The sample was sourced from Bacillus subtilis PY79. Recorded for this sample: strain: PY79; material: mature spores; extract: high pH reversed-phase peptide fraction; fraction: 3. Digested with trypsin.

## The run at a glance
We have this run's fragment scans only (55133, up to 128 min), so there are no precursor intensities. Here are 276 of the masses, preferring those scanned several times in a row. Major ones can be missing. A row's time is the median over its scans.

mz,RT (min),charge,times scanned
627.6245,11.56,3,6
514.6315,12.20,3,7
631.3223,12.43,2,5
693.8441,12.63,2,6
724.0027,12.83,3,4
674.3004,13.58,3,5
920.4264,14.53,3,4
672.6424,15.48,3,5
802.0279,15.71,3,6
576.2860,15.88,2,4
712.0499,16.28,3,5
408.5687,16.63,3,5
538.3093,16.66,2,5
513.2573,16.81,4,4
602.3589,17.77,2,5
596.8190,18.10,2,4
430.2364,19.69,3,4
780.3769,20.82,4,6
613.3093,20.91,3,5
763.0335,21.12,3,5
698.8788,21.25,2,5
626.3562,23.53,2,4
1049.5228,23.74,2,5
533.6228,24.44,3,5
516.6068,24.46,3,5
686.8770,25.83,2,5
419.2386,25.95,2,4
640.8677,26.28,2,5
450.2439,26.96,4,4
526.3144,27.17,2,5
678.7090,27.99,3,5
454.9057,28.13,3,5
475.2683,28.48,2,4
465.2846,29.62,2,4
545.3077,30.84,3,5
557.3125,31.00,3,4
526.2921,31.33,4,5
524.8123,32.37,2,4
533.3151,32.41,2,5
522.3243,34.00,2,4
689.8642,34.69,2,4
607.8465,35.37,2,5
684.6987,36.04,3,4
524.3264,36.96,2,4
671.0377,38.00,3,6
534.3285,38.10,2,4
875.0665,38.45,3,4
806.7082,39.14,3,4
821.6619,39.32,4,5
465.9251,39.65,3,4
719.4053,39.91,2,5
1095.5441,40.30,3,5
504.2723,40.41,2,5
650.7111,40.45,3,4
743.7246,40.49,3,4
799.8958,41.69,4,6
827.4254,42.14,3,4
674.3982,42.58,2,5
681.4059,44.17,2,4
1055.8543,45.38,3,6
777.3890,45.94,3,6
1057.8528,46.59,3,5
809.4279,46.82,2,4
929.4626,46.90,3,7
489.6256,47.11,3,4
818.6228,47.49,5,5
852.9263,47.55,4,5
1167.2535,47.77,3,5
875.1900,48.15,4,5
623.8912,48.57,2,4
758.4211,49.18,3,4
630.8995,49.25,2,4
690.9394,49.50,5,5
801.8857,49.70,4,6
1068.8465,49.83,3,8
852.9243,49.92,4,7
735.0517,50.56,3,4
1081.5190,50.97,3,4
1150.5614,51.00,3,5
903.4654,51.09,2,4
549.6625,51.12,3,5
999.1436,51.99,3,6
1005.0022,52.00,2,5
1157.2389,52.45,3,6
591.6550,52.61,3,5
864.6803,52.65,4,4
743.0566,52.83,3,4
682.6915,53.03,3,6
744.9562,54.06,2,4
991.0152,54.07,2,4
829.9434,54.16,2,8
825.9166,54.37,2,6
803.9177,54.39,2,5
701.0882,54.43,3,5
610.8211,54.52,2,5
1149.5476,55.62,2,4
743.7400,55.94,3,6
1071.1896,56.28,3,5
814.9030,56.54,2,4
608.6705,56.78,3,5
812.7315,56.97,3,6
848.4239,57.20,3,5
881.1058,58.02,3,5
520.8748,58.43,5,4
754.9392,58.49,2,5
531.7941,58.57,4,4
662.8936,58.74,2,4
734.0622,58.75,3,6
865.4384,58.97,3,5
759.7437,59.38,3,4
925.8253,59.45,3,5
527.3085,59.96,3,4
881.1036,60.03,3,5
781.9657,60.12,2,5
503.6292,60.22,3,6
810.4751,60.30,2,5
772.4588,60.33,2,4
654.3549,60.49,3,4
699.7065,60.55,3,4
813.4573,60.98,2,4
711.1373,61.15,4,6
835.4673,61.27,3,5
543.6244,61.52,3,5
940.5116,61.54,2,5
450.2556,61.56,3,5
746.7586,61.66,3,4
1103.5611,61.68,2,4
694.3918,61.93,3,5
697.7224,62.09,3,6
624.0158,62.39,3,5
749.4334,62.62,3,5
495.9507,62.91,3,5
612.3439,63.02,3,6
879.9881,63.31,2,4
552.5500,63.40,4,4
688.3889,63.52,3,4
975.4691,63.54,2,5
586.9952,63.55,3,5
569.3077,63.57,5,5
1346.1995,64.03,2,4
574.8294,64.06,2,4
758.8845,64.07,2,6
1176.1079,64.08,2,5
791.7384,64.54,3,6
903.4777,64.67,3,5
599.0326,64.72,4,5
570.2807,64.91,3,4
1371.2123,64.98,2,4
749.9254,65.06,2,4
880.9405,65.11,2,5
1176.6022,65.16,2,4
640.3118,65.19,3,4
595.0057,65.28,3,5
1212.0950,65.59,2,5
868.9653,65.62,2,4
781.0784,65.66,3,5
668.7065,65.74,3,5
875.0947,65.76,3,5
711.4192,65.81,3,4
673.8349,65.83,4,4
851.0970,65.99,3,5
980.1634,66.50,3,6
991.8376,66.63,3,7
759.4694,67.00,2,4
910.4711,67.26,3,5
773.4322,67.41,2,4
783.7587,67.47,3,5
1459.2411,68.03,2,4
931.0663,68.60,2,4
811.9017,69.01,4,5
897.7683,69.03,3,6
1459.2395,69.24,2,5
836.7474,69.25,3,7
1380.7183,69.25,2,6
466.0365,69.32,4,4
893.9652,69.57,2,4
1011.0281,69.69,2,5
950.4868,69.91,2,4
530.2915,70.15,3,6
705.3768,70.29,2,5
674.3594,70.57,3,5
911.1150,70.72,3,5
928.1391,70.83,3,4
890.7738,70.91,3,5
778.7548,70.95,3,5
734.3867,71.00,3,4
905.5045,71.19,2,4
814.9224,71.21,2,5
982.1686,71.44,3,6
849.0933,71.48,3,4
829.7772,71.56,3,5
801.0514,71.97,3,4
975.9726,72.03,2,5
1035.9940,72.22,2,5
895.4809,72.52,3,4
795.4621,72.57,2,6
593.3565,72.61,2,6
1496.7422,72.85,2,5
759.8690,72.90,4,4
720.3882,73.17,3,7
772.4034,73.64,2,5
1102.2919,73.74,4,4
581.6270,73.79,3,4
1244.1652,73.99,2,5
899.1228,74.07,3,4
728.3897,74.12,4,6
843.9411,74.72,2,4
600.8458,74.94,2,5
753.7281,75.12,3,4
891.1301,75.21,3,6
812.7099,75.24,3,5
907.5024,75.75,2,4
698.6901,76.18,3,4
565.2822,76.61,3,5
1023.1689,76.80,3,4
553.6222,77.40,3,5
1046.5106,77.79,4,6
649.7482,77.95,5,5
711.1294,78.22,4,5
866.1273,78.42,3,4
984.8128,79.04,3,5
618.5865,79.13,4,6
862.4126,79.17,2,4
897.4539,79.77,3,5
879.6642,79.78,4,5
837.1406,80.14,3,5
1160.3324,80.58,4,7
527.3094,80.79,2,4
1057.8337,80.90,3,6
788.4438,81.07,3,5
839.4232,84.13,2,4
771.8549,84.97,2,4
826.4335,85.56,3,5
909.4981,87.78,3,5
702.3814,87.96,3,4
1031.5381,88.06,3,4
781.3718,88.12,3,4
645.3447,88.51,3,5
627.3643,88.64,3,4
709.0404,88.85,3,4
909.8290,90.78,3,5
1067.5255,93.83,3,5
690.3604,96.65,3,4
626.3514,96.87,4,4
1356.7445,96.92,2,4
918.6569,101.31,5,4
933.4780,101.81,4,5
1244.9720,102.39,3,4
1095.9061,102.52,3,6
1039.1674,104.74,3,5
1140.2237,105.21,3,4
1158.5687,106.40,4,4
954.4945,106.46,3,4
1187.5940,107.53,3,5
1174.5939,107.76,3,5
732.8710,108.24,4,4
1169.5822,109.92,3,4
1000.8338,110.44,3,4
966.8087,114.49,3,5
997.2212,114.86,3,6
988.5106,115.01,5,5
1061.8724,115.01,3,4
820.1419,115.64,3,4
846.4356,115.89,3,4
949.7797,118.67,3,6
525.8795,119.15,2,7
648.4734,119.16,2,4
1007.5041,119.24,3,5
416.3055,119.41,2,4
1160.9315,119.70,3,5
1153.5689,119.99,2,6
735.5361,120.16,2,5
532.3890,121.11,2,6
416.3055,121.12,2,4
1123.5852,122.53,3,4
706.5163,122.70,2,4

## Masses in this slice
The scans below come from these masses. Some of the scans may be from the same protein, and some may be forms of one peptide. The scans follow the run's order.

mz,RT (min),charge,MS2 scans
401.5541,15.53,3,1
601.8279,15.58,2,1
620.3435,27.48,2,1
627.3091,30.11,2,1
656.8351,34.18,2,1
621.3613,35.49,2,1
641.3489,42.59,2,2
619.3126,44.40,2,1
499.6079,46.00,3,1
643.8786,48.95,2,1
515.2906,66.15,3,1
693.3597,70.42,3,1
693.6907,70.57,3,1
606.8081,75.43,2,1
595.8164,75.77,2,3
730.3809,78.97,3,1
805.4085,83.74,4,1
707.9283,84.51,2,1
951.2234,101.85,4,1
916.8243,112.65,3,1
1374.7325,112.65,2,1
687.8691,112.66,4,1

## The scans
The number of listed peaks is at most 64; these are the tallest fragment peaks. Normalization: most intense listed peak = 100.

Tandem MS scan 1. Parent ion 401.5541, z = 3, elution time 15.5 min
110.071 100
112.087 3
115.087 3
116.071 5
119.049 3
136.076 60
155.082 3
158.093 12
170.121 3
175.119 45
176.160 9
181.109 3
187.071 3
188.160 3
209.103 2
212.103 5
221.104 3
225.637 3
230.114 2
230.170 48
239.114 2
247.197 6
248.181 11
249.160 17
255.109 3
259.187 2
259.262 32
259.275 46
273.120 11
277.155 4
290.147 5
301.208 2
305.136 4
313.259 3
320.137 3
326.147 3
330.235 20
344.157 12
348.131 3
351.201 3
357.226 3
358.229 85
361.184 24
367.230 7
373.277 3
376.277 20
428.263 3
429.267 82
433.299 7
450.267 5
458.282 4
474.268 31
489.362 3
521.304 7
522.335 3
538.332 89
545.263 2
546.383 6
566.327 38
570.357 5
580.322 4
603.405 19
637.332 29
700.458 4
Putative peptide: [TMT6plex]-QAHYIADR
Confidence: confident, 99%
From: Putative aldehyde dehydrogenase DhaS (dhaS, O34660)
Ions assigned: H immonium 110.07, R-NH3 immonium 112.09, Y immonium 136.08, y1-NH3 158.09, y1 175.12, AH-CO internal 181.11, AD internal 187.07, AH internal 209.10, whole tag 230.17, YI-CO internal 249.16, y2-NH3 273.12, YI internal 277.16, y2 290.15, a1 330.24, y3-NH3 344.16, b1 358.23, y3 361.18, b2 429.27, y4 474.27, a3 538.33, b3 566.33, y5 637.33

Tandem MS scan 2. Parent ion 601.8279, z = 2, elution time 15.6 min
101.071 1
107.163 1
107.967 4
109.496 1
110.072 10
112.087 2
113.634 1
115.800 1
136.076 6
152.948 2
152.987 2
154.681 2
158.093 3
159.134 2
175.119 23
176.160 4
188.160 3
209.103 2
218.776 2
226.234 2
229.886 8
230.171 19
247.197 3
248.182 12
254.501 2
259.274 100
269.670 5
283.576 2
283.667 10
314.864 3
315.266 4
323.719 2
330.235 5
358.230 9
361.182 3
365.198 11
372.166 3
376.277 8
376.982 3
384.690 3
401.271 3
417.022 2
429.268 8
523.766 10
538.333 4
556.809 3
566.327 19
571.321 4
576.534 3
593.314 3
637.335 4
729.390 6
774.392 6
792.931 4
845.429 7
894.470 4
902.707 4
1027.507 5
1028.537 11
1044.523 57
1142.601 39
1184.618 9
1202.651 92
The same neutral mass as scan 1, at another charge and at about the same time. Recurring here: scan 1's b1, b2, b3, y1, y3 and y5.
Putative peptide: [TMT6plex]-QAHYIADR
Confidence: confident, 99%
From: Putative aldehyde dehydrogenase DhaS (dhaS, O34660)
Ions assigned: Q immonium 101.07, H immonium 110.07, R-NH3 immonium 112.09, Y immonium 136.08, y1-NH3 158.09, y1 175.12, whole tag 230.17, a1 330.24, b1 358.23, y3 361.18, b4++ 365.20, AHY internal 372.17, a2 401.27, b2 429.27, a3 538.33, b3 566.33, precursor-NH3++ 593.31, y5 637.34, b4 729.39, y6 774.39, y7 845.43, b7 1028.54, precursor 1202.65

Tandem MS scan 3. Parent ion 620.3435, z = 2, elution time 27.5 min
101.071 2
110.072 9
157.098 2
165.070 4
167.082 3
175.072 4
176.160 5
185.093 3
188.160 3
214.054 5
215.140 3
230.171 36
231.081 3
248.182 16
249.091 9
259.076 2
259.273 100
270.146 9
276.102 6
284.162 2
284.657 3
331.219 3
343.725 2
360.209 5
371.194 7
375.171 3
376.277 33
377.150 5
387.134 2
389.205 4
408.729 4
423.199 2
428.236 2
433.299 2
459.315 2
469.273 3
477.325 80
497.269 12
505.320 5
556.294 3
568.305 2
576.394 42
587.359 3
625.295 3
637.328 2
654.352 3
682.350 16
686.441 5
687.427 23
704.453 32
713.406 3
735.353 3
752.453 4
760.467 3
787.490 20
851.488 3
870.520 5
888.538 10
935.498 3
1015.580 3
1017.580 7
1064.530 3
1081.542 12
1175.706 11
Putative peptide: SSLTM[Oxidation]QVTK[TMT6plex]
Confidence: confident, 99%
From: Putative aldehyde dehydrogenase DhaS (dhaS, O34660)
Ions assigned: Q immonium 101.07, b2 175.07, whole tag 230.17, b3-H2O 270.15, y4-H2O++ 343.73, b4-H2O 371.19, M[Oxidation]QV internal 375.17, y1 376.28, TM[Oxidation]Q internal 377.15, b4 389.21, y2-H2O 459.32, y2 477.33, y3 576.39, y4-H2O 686.44, y4-NH3 687.43, y4 704.45, y5-CH4SO 787.49, y5 851.49, y6-CH4SO 888.54

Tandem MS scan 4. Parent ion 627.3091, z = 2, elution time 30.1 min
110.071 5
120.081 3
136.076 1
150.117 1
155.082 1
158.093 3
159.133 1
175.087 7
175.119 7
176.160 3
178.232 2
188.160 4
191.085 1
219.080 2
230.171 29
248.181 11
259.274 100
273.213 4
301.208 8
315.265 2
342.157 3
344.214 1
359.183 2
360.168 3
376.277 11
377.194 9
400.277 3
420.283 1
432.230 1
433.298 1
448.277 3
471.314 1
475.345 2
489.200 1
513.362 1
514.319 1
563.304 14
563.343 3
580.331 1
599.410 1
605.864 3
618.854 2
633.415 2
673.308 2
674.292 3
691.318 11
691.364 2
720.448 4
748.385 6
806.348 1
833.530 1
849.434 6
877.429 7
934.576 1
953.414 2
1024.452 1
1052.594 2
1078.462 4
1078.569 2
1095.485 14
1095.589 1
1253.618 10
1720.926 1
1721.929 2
Putative peptide: [TMT6plex]-AFDQGEW[Oxidation]R
Confidence: fairly confident, 90%
From: Putative aldehyde dehydrogenase DhaS (dhaS, O34660)
Ions assigned: F immonium 120.08, y1-NH3 158.09, y1 175.12, whole tag 230.17, a1 273.21, b1 301.21, y2-H2O 359.18, y2-NH3 360.17, y2 377.19, a2 420.28, b2 448.28, b3 563.30, y5-H2O 673.31, y5-NH3 674.29, y5 691.32, b4 691.36, b5 748.39, y6 806.35, a6 849.43, b6 877.43, y7 953.41, precursor 1253.62

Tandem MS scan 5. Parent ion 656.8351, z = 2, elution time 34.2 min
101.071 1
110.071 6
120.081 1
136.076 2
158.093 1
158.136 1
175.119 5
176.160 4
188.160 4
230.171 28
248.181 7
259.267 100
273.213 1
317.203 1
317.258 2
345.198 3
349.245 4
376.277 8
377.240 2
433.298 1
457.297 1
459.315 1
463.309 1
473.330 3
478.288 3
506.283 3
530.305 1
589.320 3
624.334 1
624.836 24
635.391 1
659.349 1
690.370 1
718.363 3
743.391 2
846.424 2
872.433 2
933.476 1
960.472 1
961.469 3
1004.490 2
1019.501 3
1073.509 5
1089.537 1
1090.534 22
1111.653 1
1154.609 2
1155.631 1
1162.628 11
Putative peptide: not identified

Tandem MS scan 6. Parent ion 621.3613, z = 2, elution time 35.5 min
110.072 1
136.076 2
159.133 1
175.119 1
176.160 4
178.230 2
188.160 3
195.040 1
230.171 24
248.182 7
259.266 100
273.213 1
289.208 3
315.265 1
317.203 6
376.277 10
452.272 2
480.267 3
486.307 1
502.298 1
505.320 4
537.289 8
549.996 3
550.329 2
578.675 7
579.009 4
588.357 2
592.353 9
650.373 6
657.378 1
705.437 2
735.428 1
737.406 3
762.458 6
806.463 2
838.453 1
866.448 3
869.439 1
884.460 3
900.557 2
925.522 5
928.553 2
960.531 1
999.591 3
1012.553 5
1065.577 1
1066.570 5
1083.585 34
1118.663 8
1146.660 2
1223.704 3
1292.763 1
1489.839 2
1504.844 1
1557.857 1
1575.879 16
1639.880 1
Putative peptide: [TMT6plex]-SYGISEK[TMT6plex]
Confidence: confident, 99%
From: Uncharacterized protein YjaU (yjaU, O35001)
Ions assigned: Y immonium 136.08, whole tag 230.17, a1 289.21, b1 317.20, y1 376.28, a2 452.27, b2 480.27, y2 505.32, b3 537.29, y3 592.35, b4 650.37, y4 705.44, b5 737.41, y5 762.46, a6 838.45, b6 866.45, y6 925.52

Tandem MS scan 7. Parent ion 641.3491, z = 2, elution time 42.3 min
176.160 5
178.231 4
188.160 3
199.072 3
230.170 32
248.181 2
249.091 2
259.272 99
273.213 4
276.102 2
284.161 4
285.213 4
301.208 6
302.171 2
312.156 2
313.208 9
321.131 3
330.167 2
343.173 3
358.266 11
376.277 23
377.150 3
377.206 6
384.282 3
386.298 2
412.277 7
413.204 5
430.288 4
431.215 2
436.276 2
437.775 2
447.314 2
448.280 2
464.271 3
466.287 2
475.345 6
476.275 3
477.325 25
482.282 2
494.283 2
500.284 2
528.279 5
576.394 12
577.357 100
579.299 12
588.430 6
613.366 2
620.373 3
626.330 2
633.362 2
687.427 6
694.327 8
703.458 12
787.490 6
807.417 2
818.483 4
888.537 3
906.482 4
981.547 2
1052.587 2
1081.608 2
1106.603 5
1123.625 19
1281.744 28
Compared with scan 3, this peptide measures about 42.01 Da heavier. Shared peaks include scan 3's y1, y2 and y3. Shifted by that mass: that scan's b4 to 431.22.
Putative peptide: [Acetyl]-SSLTM[Oxidation]QVTK[TMT6plex]
Confidence: fairly confident, 90%
From: Putative aldehyde dehydrogenase DhaS (dhaS, O34660)
Ions assigned: b2-H2O 199.07, whole tag 230.17, a3 302.17, b3-H2O 312.16, b3 330.17, y1-H2O 358.27, y1 376.28, b4-H2O 413.20, b4 431.22, y2 477.33, y3 576.39, y4-NH3 687.43, y5-CH4SO 787.49, y6-CH4SO 888.54

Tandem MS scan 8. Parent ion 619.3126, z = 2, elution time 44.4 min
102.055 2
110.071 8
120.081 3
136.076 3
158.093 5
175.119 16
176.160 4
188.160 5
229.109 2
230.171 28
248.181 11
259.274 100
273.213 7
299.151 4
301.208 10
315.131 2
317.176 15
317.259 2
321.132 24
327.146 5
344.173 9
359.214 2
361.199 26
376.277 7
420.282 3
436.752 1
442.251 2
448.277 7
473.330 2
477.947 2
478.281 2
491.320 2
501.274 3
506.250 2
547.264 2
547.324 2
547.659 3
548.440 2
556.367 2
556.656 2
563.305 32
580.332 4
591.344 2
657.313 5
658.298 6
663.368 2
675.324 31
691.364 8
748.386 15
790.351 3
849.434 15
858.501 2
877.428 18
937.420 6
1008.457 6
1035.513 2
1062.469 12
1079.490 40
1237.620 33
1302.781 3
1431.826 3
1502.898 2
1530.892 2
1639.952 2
Compared with scan 4, this peptide measures about 15.99 Da lighter. Shared peaks include scan 4's b1, b2, b3, b4, b5, b6 and y1. Moved by the same mass: that scan's y2 to 361.20, y5 to 675.32, y6 to 790.35, y7 to 937.42.
Putative peptide: [TMT6plex]-AFDQGEWR
Confidence: confident, 99%
From: Putative aldehyde dehydrogenase DhaS (dhaS, O34660)
Ions assigned: E immonium 102.06, F immonium 120.08, y1-NH3 158.09, y1 175.12, whole tag 230.17, a1 273.21, b1 301.21, QGE internal 315.13, y2-NH3 344.17, y2 361.20, a2 420.28, b2 448.28, y4 547.26, b3 563.31, y5-H2O 657.31, y5-NH3 658.30, a4 663.37, y5 675.32, b4 691.36, b5 748.39, y6 790.35, a6 849.43, b6 877.43, y7 937.42, precursor 1237.62

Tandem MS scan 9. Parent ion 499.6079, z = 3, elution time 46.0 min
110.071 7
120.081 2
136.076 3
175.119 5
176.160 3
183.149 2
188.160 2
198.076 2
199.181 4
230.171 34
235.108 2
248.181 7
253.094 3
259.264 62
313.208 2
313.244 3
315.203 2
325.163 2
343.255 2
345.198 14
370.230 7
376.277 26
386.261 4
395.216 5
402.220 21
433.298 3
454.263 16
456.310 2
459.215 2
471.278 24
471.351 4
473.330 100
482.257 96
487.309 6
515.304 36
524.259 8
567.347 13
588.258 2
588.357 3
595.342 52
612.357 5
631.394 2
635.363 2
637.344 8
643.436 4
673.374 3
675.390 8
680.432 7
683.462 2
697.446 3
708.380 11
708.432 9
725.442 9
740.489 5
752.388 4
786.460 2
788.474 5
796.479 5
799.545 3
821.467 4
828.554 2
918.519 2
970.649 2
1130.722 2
Putative peptide: [TMT6plex]-GDIPLAIEHM[Oxidation]R
Confidence: fairly confident, 90%
From: Putative aldehyde dehydrogenase DhaS (dhaS, O34660)
Ions assigned: H immonium 110.07, y1 175.12, whole tag 230.17, y3-CH4SO 395.22, b2 402.22, y3 459.22, a3 487.31, b3 515.30, y4-CH4SO 524.26, y4 588.26, b4 612.36, y5-CH4SO 637.34, a5 697.45, y6-CH4SO 708.38, b5 725.44, b6 796.48, y7-CH4SO 821.47, y8-CH4SO 918.52

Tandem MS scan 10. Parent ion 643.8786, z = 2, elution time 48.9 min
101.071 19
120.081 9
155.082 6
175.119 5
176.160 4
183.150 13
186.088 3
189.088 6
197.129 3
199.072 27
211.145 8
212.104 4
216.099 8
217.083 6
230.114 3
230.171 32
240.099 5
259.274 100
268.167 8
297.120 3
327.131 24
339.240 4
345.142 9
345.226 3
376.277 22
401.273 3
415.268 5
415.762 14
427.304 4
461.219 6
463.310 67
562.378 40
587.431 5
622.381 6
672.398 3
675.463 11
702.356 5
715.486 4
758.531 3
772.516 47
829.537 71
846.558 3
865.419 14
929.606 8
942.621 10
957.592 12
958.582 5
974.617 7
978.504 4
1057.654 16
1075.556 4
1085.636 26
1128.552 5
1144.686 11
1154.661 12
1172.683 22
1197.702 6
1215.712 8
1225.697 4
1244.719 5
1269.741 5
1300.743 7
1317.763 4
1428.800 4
Putative peptide: DTQIGPLVSK[TMT6plex]
Confidence: confident, 99%
From: Putative aldehyde dehydrogenase DhaS (dhaS, O34660)
Ions assigned: Q immonium 101.07, GP internal 155.08, PL-CO internal 183.15, a2 189.09, b2-H2O 199.07, PL internal 211.15, TQ-H2O internal 212.10, b2 217.08, TQ internal 230.11, whole tag 230.17, IGP internal 268.17, b3-H2O 327.13, b3 345.14, y1 376.28, y6++ 415.27, y2 463.31, y3 562.38, y4 675.46, y5 772.52, y6 829.54, y7 942.62

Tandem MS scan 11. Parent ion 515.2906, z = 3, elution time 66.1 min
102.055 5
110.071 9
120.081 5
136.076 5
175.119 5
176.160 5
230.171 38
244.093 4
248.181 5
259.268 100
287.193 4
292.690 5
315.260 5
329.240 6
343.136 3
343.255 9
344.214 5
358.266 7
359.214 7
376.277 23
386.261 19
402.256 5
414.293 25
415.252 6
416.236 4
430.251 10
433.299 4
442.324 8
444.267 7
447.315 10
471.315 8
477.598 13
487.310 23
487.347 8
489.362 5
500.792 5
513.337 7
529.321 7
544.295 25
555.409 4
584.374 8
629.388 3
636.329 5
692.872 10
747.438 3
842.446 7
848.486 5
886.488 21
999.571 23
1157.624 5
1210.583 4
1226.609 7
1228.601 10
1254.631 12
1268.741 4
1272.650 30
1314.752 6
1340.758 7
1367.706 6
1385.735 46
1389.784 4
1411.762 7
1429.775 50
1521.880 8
Putative peptide: [TMT6plex]-LADLMEEHK[TMT6plex]
Confidence: fairly confident, 90%
From: Putative aldehyde dehydrogenase DhaS (dhaS, O34660)
Ions assigned: E immonium 102.06, H immonium 110.07, whole tag 230.17, a1 315.26, b1 343.26, y1-H2O 358.27, y1 376.28, b2 414.29, y2 513.34, b3 529.32

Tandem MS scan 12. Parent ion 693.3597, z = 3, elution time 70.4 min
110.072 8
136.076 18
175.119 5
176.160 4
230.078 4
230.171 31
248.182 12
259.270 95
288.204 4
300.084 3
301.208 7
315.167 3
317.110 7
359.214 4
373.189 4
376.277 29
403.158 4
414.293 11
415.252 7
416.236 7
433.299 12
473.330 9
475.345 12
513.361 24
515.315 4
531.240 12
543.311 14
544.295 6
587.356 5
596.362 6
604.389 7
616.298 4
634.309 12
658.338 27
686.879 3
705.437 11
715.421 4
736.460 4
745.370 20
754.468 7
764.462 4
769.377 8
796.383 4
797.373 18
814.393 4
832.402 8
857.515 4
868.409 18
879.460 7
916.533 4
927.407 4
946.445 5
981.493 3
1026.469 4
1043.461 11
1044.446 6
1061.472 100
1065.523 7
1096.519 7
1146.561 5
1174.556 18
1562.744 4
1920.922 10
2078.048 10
Putative peptide: [TMT6plex]-EMGSYALDNYTEVK[TMT6plex]
Confidence: fairly confident, 90%
From: Putative aldehyde dehydrogenase DhaS (dhaS, O34660)
Ions assigned: Y immonium 136.08, whole tag 230.17, b1 359.21, y1 376.28, y2 475.35, y3 604.39, b4-H2O 616.30, b4 634.31, y4 705.44, a5 769.38, b5 797.37, b6 868.41, b7 981.49, b8 1096.52, precursor 2078.05

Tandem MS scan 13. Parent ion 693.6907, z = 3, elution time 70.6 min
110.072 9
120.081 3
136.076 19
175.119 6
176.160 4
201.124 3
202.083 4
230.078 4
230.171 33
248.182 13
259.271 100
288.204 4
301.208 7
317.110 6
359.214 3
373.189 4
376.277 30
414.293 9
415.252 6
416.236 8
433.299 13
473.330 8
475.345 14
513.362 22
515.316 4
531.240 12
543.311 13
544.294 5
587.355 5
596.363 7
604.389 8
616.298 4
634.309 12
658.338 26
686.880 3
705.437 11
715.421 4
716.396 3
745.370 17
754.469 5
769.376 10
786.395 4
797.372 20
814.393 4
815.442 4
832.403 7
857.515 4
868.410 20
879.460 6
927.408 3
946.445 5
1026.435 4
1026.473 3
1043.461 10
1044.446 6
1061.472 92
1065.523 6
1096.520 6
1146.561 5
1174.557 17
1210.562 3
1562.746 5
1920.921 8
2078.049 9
Putative peptide: [TMT6plex]-EMGSYALDNYTEVK[TMT6plex] isolated at M+1
Confidence: confident, 98%
From: Putative aldehyde dehydrogenase DhaS (dhaS, O34660)
Ions assigned: Y immonium 136.08, whole tag 230.17, b1 359.21, y1 376.28, y2 475.35, y3 604.39, b4-H2O 616.30, b4 634.31, y4 705.44, a5 769.38, y12-NH3++ 786.40, b5 797.37, b6 868.41, b8 1096.52, b9 1210.56, precursor 2078.05

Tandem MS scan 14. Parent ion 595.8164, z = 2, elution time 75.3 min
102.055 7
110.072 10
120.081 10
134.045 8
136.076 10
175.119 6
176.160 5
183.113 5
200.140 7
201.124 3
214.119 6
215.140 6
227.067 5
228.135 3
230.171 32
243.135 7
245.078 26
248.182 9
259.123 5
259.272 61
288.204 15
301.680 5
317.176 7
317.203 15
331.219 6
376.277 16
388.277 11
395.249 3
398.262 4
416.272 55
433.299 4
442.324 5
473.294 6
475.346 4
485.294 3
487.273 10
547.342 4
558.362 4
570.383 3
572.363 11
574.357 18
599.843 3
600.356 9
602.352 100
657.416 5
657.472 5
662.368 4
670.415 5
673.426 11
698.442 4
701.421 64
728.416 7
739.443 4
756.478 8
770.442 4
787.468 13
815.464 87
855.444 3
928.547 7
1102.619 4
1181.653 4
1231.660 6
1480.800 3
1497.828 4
Putative peptide: [TMT6plex]-SVWVNLED
Confidence: confident, 99%
From: Putative aldehyde dehydrogenase DhaS (dhaS, O34660)
Ions assigned: E immonium 102.06, y1 134.05, NL-CO internal 200.14, VN internal 214.12, LE-CO internal 215.14, NL internal 228.14, whole tag 230.17, LE internal 243.14, y2-H2O 245.08, b1 317.20, a2 388.28, b2-H2O 398.26, b2 416.27, a3 574.36, b3 602.35, a4 673.43, b4 701.42, a5 787.47, b5 815.46, b6 928.55

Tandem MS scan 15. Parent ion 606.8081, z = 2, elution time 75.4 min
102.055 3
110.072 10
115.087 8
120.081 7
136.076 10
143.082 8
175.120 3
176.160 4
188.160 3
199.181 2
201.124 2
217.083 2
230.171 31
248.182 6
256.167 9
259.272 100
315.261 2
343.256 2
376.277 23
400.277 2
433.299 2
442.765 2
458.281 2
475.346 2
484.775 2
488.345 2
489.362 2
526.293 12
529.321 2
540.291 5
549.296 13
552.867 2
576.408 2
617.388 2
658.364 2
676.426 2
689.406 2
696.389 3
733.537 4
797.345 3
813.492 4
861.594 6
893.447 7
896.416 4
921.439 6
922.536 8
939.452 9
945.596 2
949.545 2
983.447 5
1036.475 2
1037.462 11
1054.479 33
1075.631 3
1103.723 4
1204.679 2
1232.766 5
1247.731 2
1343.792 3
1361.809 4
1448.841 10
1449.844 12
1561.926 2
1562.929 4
Putative peptide: [TMT6plex]-SVWVNLED with a sodium ion in place of a proton (+21.982 Da) (unlocalised)
Confidence: doubtful, 30%
Other possibilities: anything else - leaning, 70%
From: Putative aldehyde dehydrogenase DhaS (dhaS, O34660), if the peptide is right
Ions assigned: whole tag 230.17, y6 797.35, y7 896.42

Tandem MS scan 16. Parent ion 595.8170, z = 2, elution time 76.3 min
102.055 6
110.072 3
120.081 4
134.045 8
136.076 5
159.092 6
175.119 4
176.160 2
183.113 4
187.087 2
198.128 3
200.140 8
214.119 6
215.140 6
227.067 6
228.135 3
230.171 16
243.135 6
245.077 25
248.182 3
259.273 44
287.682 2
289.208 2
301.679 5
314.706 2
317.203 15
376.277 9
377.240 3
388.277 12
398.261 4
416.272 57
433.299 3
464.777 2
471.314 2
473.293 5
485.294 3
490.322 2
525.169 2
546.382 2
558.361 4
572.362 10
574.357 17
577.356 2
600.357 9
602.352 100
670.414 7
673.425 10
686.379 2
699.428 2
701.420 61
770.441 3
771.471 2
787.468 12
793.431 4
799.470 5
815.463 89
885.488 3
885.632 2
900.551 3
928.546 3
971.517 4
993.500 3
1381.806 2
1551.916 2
Same precursor as scan 14. Recurring here: scan 14's b1, b2, b3, b4, b5, b6 and y1.
Putative peptide: [TMT6plex]-SVWVNLED
Confidence: confident, 99%
From: Putative aldehyde dehydrogenase DhaS (dhaS, O34660)
Ions assigned: E immonium 102.06, y1 134.05, W immonium 159.09, NL-CO internal 200.14, VN internal 214.12, LE-CO internal 215.14, NL internal 228.14, whole tag 230.17, LE internal 243.14, y2-H2O 245.08, a1 289.21, b1 317.20, a2 388.28, b2-H2O 398.26, b2 416.27, a3 574.36, b3 602.35, a4 673.43, b4 701.42, a5 787.47, b5 815.46, a6 900.55, b6 928.55

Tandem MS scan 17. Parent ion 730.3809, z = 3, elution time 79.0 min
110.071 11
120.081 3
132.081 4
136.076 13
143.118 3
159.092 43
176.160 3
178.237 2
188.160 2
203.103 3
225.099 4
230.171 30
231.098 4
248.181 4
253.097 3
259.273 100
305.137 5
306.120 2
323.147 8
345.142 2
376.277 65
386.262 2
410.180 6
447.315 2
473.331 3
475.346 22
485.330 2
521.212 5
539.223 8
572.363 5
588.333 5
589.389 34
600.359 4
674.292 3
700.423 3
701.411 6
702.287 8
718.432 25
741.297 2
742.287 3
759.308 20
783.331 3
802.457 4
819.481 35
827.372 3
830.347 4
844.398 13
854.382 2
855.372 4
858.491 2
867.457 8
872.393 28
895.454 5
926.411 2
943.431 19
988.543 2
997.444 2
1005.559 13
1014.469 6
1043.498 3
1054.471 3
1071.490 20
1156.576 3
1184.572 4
Putative peptide: ANHSEYGLAAGLWTENVK[TMT6plex]
Confidence: confident, 99%
From: Putative aldehyde dehydrogenase DhaS (dhaS, O34660)
Ions assigned: H immonium 110.07, Y immonium 136.08, W immonium 159.09, TE-CO internal 203.10, HS internal 225.10, whole tag 230.17, TE internal 231.10, b3-H2O 305.14, b3-NH3 306.12, b3 323.15, TEN internal 345.14, y1 376.28, b4 410.18, y2 475.35, b5-H2O 521.21, b5 539.22, y3-NH3 572.36, y8++ 588.33, y3 589.39, a6 674.29, y4-H2O 700.42, y4-NH3 701.41, b6 702.29, y4 718.43, b7-H2O 741.30, b7-NH3 742.29, b7 759.31, y5-NH3 802.46, y5 819.48, a8 844.40, b8-H2O 854.38, b8-NH3 855.37, b8 872.39, b9-NH3 926.41, b9 943.43, y6-NH3 988.54, b10-NH3 997.44, y6 1005.56, b10 1014.47, a11 1043.50, b11-NH3 1054.47, b11 1071.49, a12 1156.58, b12 1184.57

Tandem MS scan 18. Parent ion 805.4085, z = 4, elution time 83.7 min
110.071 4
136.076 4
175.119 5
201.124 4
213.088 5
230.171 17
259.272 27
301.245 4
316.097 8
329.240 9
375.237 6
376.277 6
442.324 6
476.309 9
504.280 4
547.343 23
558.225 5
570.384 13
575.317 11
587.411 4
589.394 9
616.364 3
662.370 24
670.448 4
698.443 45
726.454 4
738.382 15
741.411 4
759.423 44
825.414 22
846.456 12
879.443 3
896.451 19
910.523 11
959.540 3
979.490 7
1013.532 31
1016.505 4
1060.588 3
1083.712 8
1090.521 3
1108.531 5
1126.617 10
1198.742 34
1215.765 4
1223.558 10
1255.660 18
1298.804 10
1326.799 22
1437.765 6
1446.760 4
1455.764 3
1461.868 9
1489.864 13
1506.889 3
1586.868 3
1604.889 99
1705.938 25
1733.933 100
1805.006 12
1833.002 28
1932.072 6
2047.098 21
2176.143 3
Putative peptide: [TMT6plex]-VFIHK[TMT6plex]DQYDEVVDEM[Oxidation]ASYAESLR
Confidence: confident, 99%
From: Putative aldehyde dehydrogenase DhaS (dhaS, O34660)
Ions assigned: H immonium 110.07, Y immonium 136.08, y1 175.12, SL internal 201.12, whole tag 230.17, a1 301.25, b1 329.24, y3 375.24, b2 476.31, y4 504.28, y5 575.32, b3 589.39, b4 726.45, y6 738.38, y7 825.41, y8 896.45, y9-CH4SO 979.49, b5 1083.71, y10-CH4SO 1108.53, b6 1198.74, y11-CH4SO 1223.56, a7 1298.80, b7 1326.80, a8 1461.87, b8 1489.86, b9-H2O 1586.87, b9 1604.89, a10 1705.94, b10 1733.93, a11 1805.01, b11 1833.00, b12 1932.07, b13 2047.10, b14 2176.14

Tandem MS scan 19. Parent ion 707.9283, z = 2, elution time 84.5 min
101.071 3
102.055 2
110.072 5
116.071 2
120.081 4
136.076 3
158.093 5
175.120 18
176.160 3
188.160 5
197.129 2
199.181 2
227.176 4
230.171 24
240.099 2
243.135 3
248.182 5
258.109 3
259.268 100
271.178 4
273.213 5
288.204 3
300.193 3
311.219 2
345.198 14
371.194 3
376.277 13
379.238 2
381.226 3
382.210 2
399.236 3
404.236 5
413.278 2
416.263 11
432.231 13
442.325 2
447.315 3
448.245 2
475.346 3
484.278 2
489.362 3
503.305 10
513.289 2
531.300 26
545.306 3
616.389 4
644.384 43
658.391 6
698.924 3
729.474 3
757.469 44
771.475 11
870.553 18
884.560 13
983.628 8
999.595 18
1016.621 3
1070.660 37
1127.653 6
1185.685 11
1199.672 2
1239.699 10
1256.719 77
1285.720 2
Putative peptide: [TMT6plex]-DSVILLEQIR
Confidence: confident, 99%
From: Endoribonuclease EndoA (ndoA, P96622)
Ions assigned: Q immonium 101.07, E immonium 102.06, y1-NH3 158.09, y1 175.12, IL-CO internal 199.18, IL internal 227.18, whole tag 230.17, EQ-H2O internal 240.10, LE internal 243.14, EQ internal 258.11, y2-NH3 271.18, y2 288.20, SVI internal 300.19, b1 345.20, LEQ internal 371.19, y3-NH3 399.24, a2 404.24, SVIL internal 413.28, y3 416.26, b2 432.23, LLEQ internal 484.28, a3 503.31, b3-H2O 513.29, b3 531.30, y4 545.31, a4 616.39, b4 644.38, y5 658.39, precursor-H2O++ 698.92, a5 729.47, b5 757.47, y6 771.48, b6 870.55, y7 884.56, y8 983.63, b7 999.60, y9 1070.66, b8 1127.65

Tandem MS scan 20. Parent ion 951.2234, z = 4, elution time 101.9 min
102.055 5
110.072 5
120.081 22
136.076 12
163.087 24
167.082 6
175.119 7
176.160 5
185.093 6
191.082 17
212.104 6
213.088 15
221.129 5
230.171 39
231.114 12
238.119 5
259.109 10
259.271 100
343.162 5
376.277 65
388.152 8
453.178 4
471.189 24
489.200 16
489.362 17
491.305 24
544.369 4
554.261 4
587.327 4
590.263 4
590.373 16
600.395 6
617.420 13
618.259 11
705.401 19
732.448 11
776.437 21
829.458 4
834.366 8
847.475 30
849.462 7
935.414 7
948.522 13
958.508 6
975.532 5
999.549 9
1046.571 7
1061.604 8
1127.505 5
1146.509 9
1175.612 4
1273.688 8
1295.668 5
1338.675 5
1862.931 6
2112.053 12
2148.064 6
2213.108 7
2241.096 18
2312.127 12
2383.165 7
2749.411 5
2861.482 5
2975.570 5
Putative peptide: [TMT6plex]-PSASGETFDTPNPATGETLM[Oxidation]TLYEAQAADVDK[TMT6plex]
Confidence: fairly confident, 90%
From: a variant or close relative of Putative aldehyde dehydrogenase DhaS (dhaS, O34660)
Ions assigned: E immonium 102.06, F immonium 120.08, Y immonium 136.08, whole tag 230.17, y1 376.28, y2 491.31, y3 590.37, y4 705.40, y5 776.44, y6-H2O 829.46, y6 847.48, y7-NH3 958.51, y7 975.53, y8 1046.57, y9 1175.61, y10 1338.68

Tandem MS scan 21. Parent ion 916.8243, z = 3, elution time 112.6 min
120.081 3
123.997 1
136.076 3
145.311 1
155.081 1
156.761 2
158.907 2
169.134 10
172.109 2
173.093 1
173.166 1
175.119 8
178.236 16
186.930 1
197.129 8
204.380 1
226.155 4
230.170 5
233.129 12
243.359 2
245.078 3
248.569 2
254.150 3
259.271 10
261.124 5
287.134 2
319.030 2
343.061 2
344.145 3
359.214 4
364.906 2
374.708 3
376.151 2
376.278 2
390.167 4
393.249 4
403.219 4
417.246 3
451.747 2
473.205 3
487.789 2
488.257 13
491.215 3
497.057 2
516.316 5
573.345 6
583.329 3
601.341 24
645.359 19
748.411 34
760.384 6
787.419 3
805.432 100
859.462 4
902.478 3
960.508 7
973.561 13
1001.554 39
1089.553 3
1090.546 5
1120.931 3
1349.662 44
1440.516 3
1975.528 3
Putative peptide: [TMT6plex]-EEIFGPVLTAIPYETVDEVIER
Confidence: confident, 99%
From: Putative aldehyde dehydrogenase DhaS (dhaS, O34660)
Ions assigned: F immonium 120.08, Y immonium 136.08, GP internal 155.08, PV-CO internal 169.13, TA internal 173.09, y1 175.12, PV internal 197.13, whole tag 230.17, PY-CO internal 233.13, DE internal 245.08, GPV internal 254.15, PY internal 261.12, y2-NH3 287.13, VDE internal 344.15, b1 359.21, PYE internal 390.17, y3 417.25, b2 488.26, PYET internal 491.22, y4 516.32, a3 573.35, b3-H2O 583.33, b3 601.34, y5 645.36, b4 748.41, y6 760.38, b5-H2O 787.42, b5 805.43, y7 859.46, b6 902.48, y8 960.51, a7 973.56, b7 1001.55, y9 1089.55, y11 1349.66

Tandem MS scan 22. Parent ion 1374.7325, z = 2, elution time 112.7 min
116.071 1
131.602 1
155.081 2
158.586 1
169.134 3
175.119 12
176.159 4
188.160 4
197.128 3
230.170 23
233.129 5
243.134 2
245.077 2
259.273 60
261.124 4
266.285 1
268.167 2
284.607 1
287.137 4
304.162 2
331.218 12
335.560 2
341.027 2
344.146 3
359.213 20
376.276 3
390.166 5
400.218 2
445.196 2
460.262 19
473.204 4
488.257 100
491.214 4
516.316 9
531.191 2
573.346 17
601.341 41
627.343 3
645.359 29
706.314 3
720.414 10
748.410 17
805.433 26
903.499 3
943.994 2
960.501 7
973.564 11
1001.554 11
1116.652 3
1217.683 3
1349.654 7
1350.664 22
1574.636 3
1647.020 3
Same neutral mass as scan 21, in a different charge state and at about the same time. The peaks in common include that scan's b4, b5, b7, y1, y4, y5, y8 and y11.
Putative peptide: [TMT6plex]-EEIFGPVLTAIPYETVDEVIER
Confidence: confident, 99%
From: Putative aldehyde dehydrogenase DhaS (dhaS, O34660)
Ions assigned: GP internal 155.08, PV-CO internal 169.13, y1 175.12, PV internal 197.13, whole tag 230.17, PY-CO internal 233.13, EI internal 243.13, DE internal 245.08, PY internal 261.12, y2-NH3 287.14, y2 304.16, a1 331.22, VDE internal 344.15, b1 359.21, PYE internal 390.17, y3-NH3 400.22, ETVD internal 445.20, a2 460.26, b2 488.26, PYET internal 491.21, y4 516.32, a3 573.35, b3 601.34, y5-H2O 627.34, y5 645.36, a4 720.41, b4 748.41, b5 805.43, y8 960.50, a7 973.56, b7 1001.55, y11 1349.65

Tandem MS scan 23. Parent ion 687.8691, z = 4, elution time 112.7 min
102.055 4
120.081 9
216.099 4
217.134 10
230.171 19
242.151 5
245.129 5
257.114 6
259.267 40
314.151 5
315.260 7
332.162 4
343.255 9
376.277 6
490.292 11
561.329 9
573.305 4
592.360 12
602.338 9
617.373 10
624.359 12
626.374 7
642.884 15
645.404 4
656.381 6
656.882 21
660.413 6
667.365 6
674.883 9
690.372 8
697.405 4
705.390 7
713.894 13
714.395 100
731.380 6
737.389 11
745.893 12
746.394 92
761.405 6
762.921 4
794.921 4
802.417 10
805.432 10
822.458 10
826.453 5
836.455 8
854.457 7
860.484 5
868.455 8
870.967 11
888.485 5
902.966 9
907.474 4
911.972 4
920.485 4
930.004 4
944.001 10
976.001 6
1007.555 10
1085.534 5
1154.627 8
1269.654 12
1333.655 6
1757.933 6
Putative peptide: [TMT6plex]-EEIFGPVLTAIPYETVDEVIER
Confidence: tentative, 60%
Other possibilities: [TMT6plex]-FADAPEVVSLADRAPRTSNSFLR - doubtful, 5%; anything else - doubtful, 35%
The evidence is split between these peptides.
From: Putative aldehyde dehydrogenase DhaS (dhaS, O34660), if the peptide is right
Ions assigned (top candidate): E immonium 102.06, F immonium 120.08, whole tag 230.17, b5 805.43

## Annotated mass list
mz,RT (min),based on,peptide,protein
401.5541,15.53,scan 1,[TMT6plex]-QAHYIADR,dhaS
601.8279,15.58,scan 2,[TMT6plex]-QAHYIADR,dhaS
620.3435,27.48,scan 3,SSLTM[Oxidation]QVTK[TMT6plex],dhaS
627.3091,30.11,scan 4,[TMT6plex]-AFDQGEW[Oxidation]R,dhaS
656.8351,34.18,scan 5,unlabelled,-
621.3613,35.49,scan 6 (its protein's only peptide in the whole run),[TMT6plex]-SYGISEK[TMT6plex],yjaU (rests on one peptide)
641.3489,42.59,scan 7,[Acetyl]-SSLTM[Oxidation]QVTK[TMT6plex],dhaS
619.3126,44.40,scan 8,[TMT6plex]-AFDQGEWR,dhaS
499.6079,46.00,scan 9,[TMT6plex]-GDIPLAIEHM[Oxidation]R,dhaS
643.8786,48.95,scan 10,DTQIGPLVSK[TMT6plex],dhaS
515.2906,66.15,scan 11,[TMT6plex]-LADLMEEHK[TMT6plex],dhaS
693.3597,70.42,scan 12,[TMT6plex]-EMGSYALDNYTEVK[TMT6plex],dhaS
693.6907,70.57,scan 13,[TMT6plex]-EMGSYALDNYTEVK[TMT6plex] isolated at M+1,dhaS
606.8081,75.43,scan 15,[TMT6plex]-SVWVNLED with a sodium ion in place of a proton (+21.982 Da); the site is not settled (only a guess),"dhaS, if the peptide is right"
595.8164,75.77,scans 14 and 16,[TMT6plex]-SVWVNLED,dhaS
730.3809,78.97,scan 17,ANHSEYGLAAGLWTENVK[TMT6plex],dhaS
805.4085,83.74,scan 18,[TMT6plex]-VFIHK[TMT6plex]DQYDEVVDEM[Oxidation]ASYAESLR,dhaS
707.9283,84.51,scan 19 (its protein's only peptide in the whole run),[TMT6plex]-DSVILLEQIR,ndoA (rests on one peptide)
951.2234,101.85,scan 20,[TMT6plex]-PSASGETFDTPNPATGETLM[Oxidation]TLYEAQAADVDK[TMT6plex],a variant or close relative of dhaS
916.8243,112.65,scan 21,[TMT6plex]-EEIFGPVLTAIPYETVDEVIER,dhaS
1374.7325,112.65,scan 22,[TMT6plex]-EEIFGPVLTAIPYETVDEVIER,dhaS
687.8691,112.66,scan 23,[TMT6plex]-EEIFGPVLTAIPYETVDEVIER (uncertain),"dhaS, if the peptide is right"

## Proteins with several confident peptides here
- Scans 1, 2, 3, 4, 7, 8, 9, 10, 11, 12, 13, 14, 16, 17, 18, 20, 21 and 22: 12 peptides of Putative aldehyde dehydrogenase DhaS (dhaS, O34660) or of its close relatives. Scans 15 and 23 may belong here too.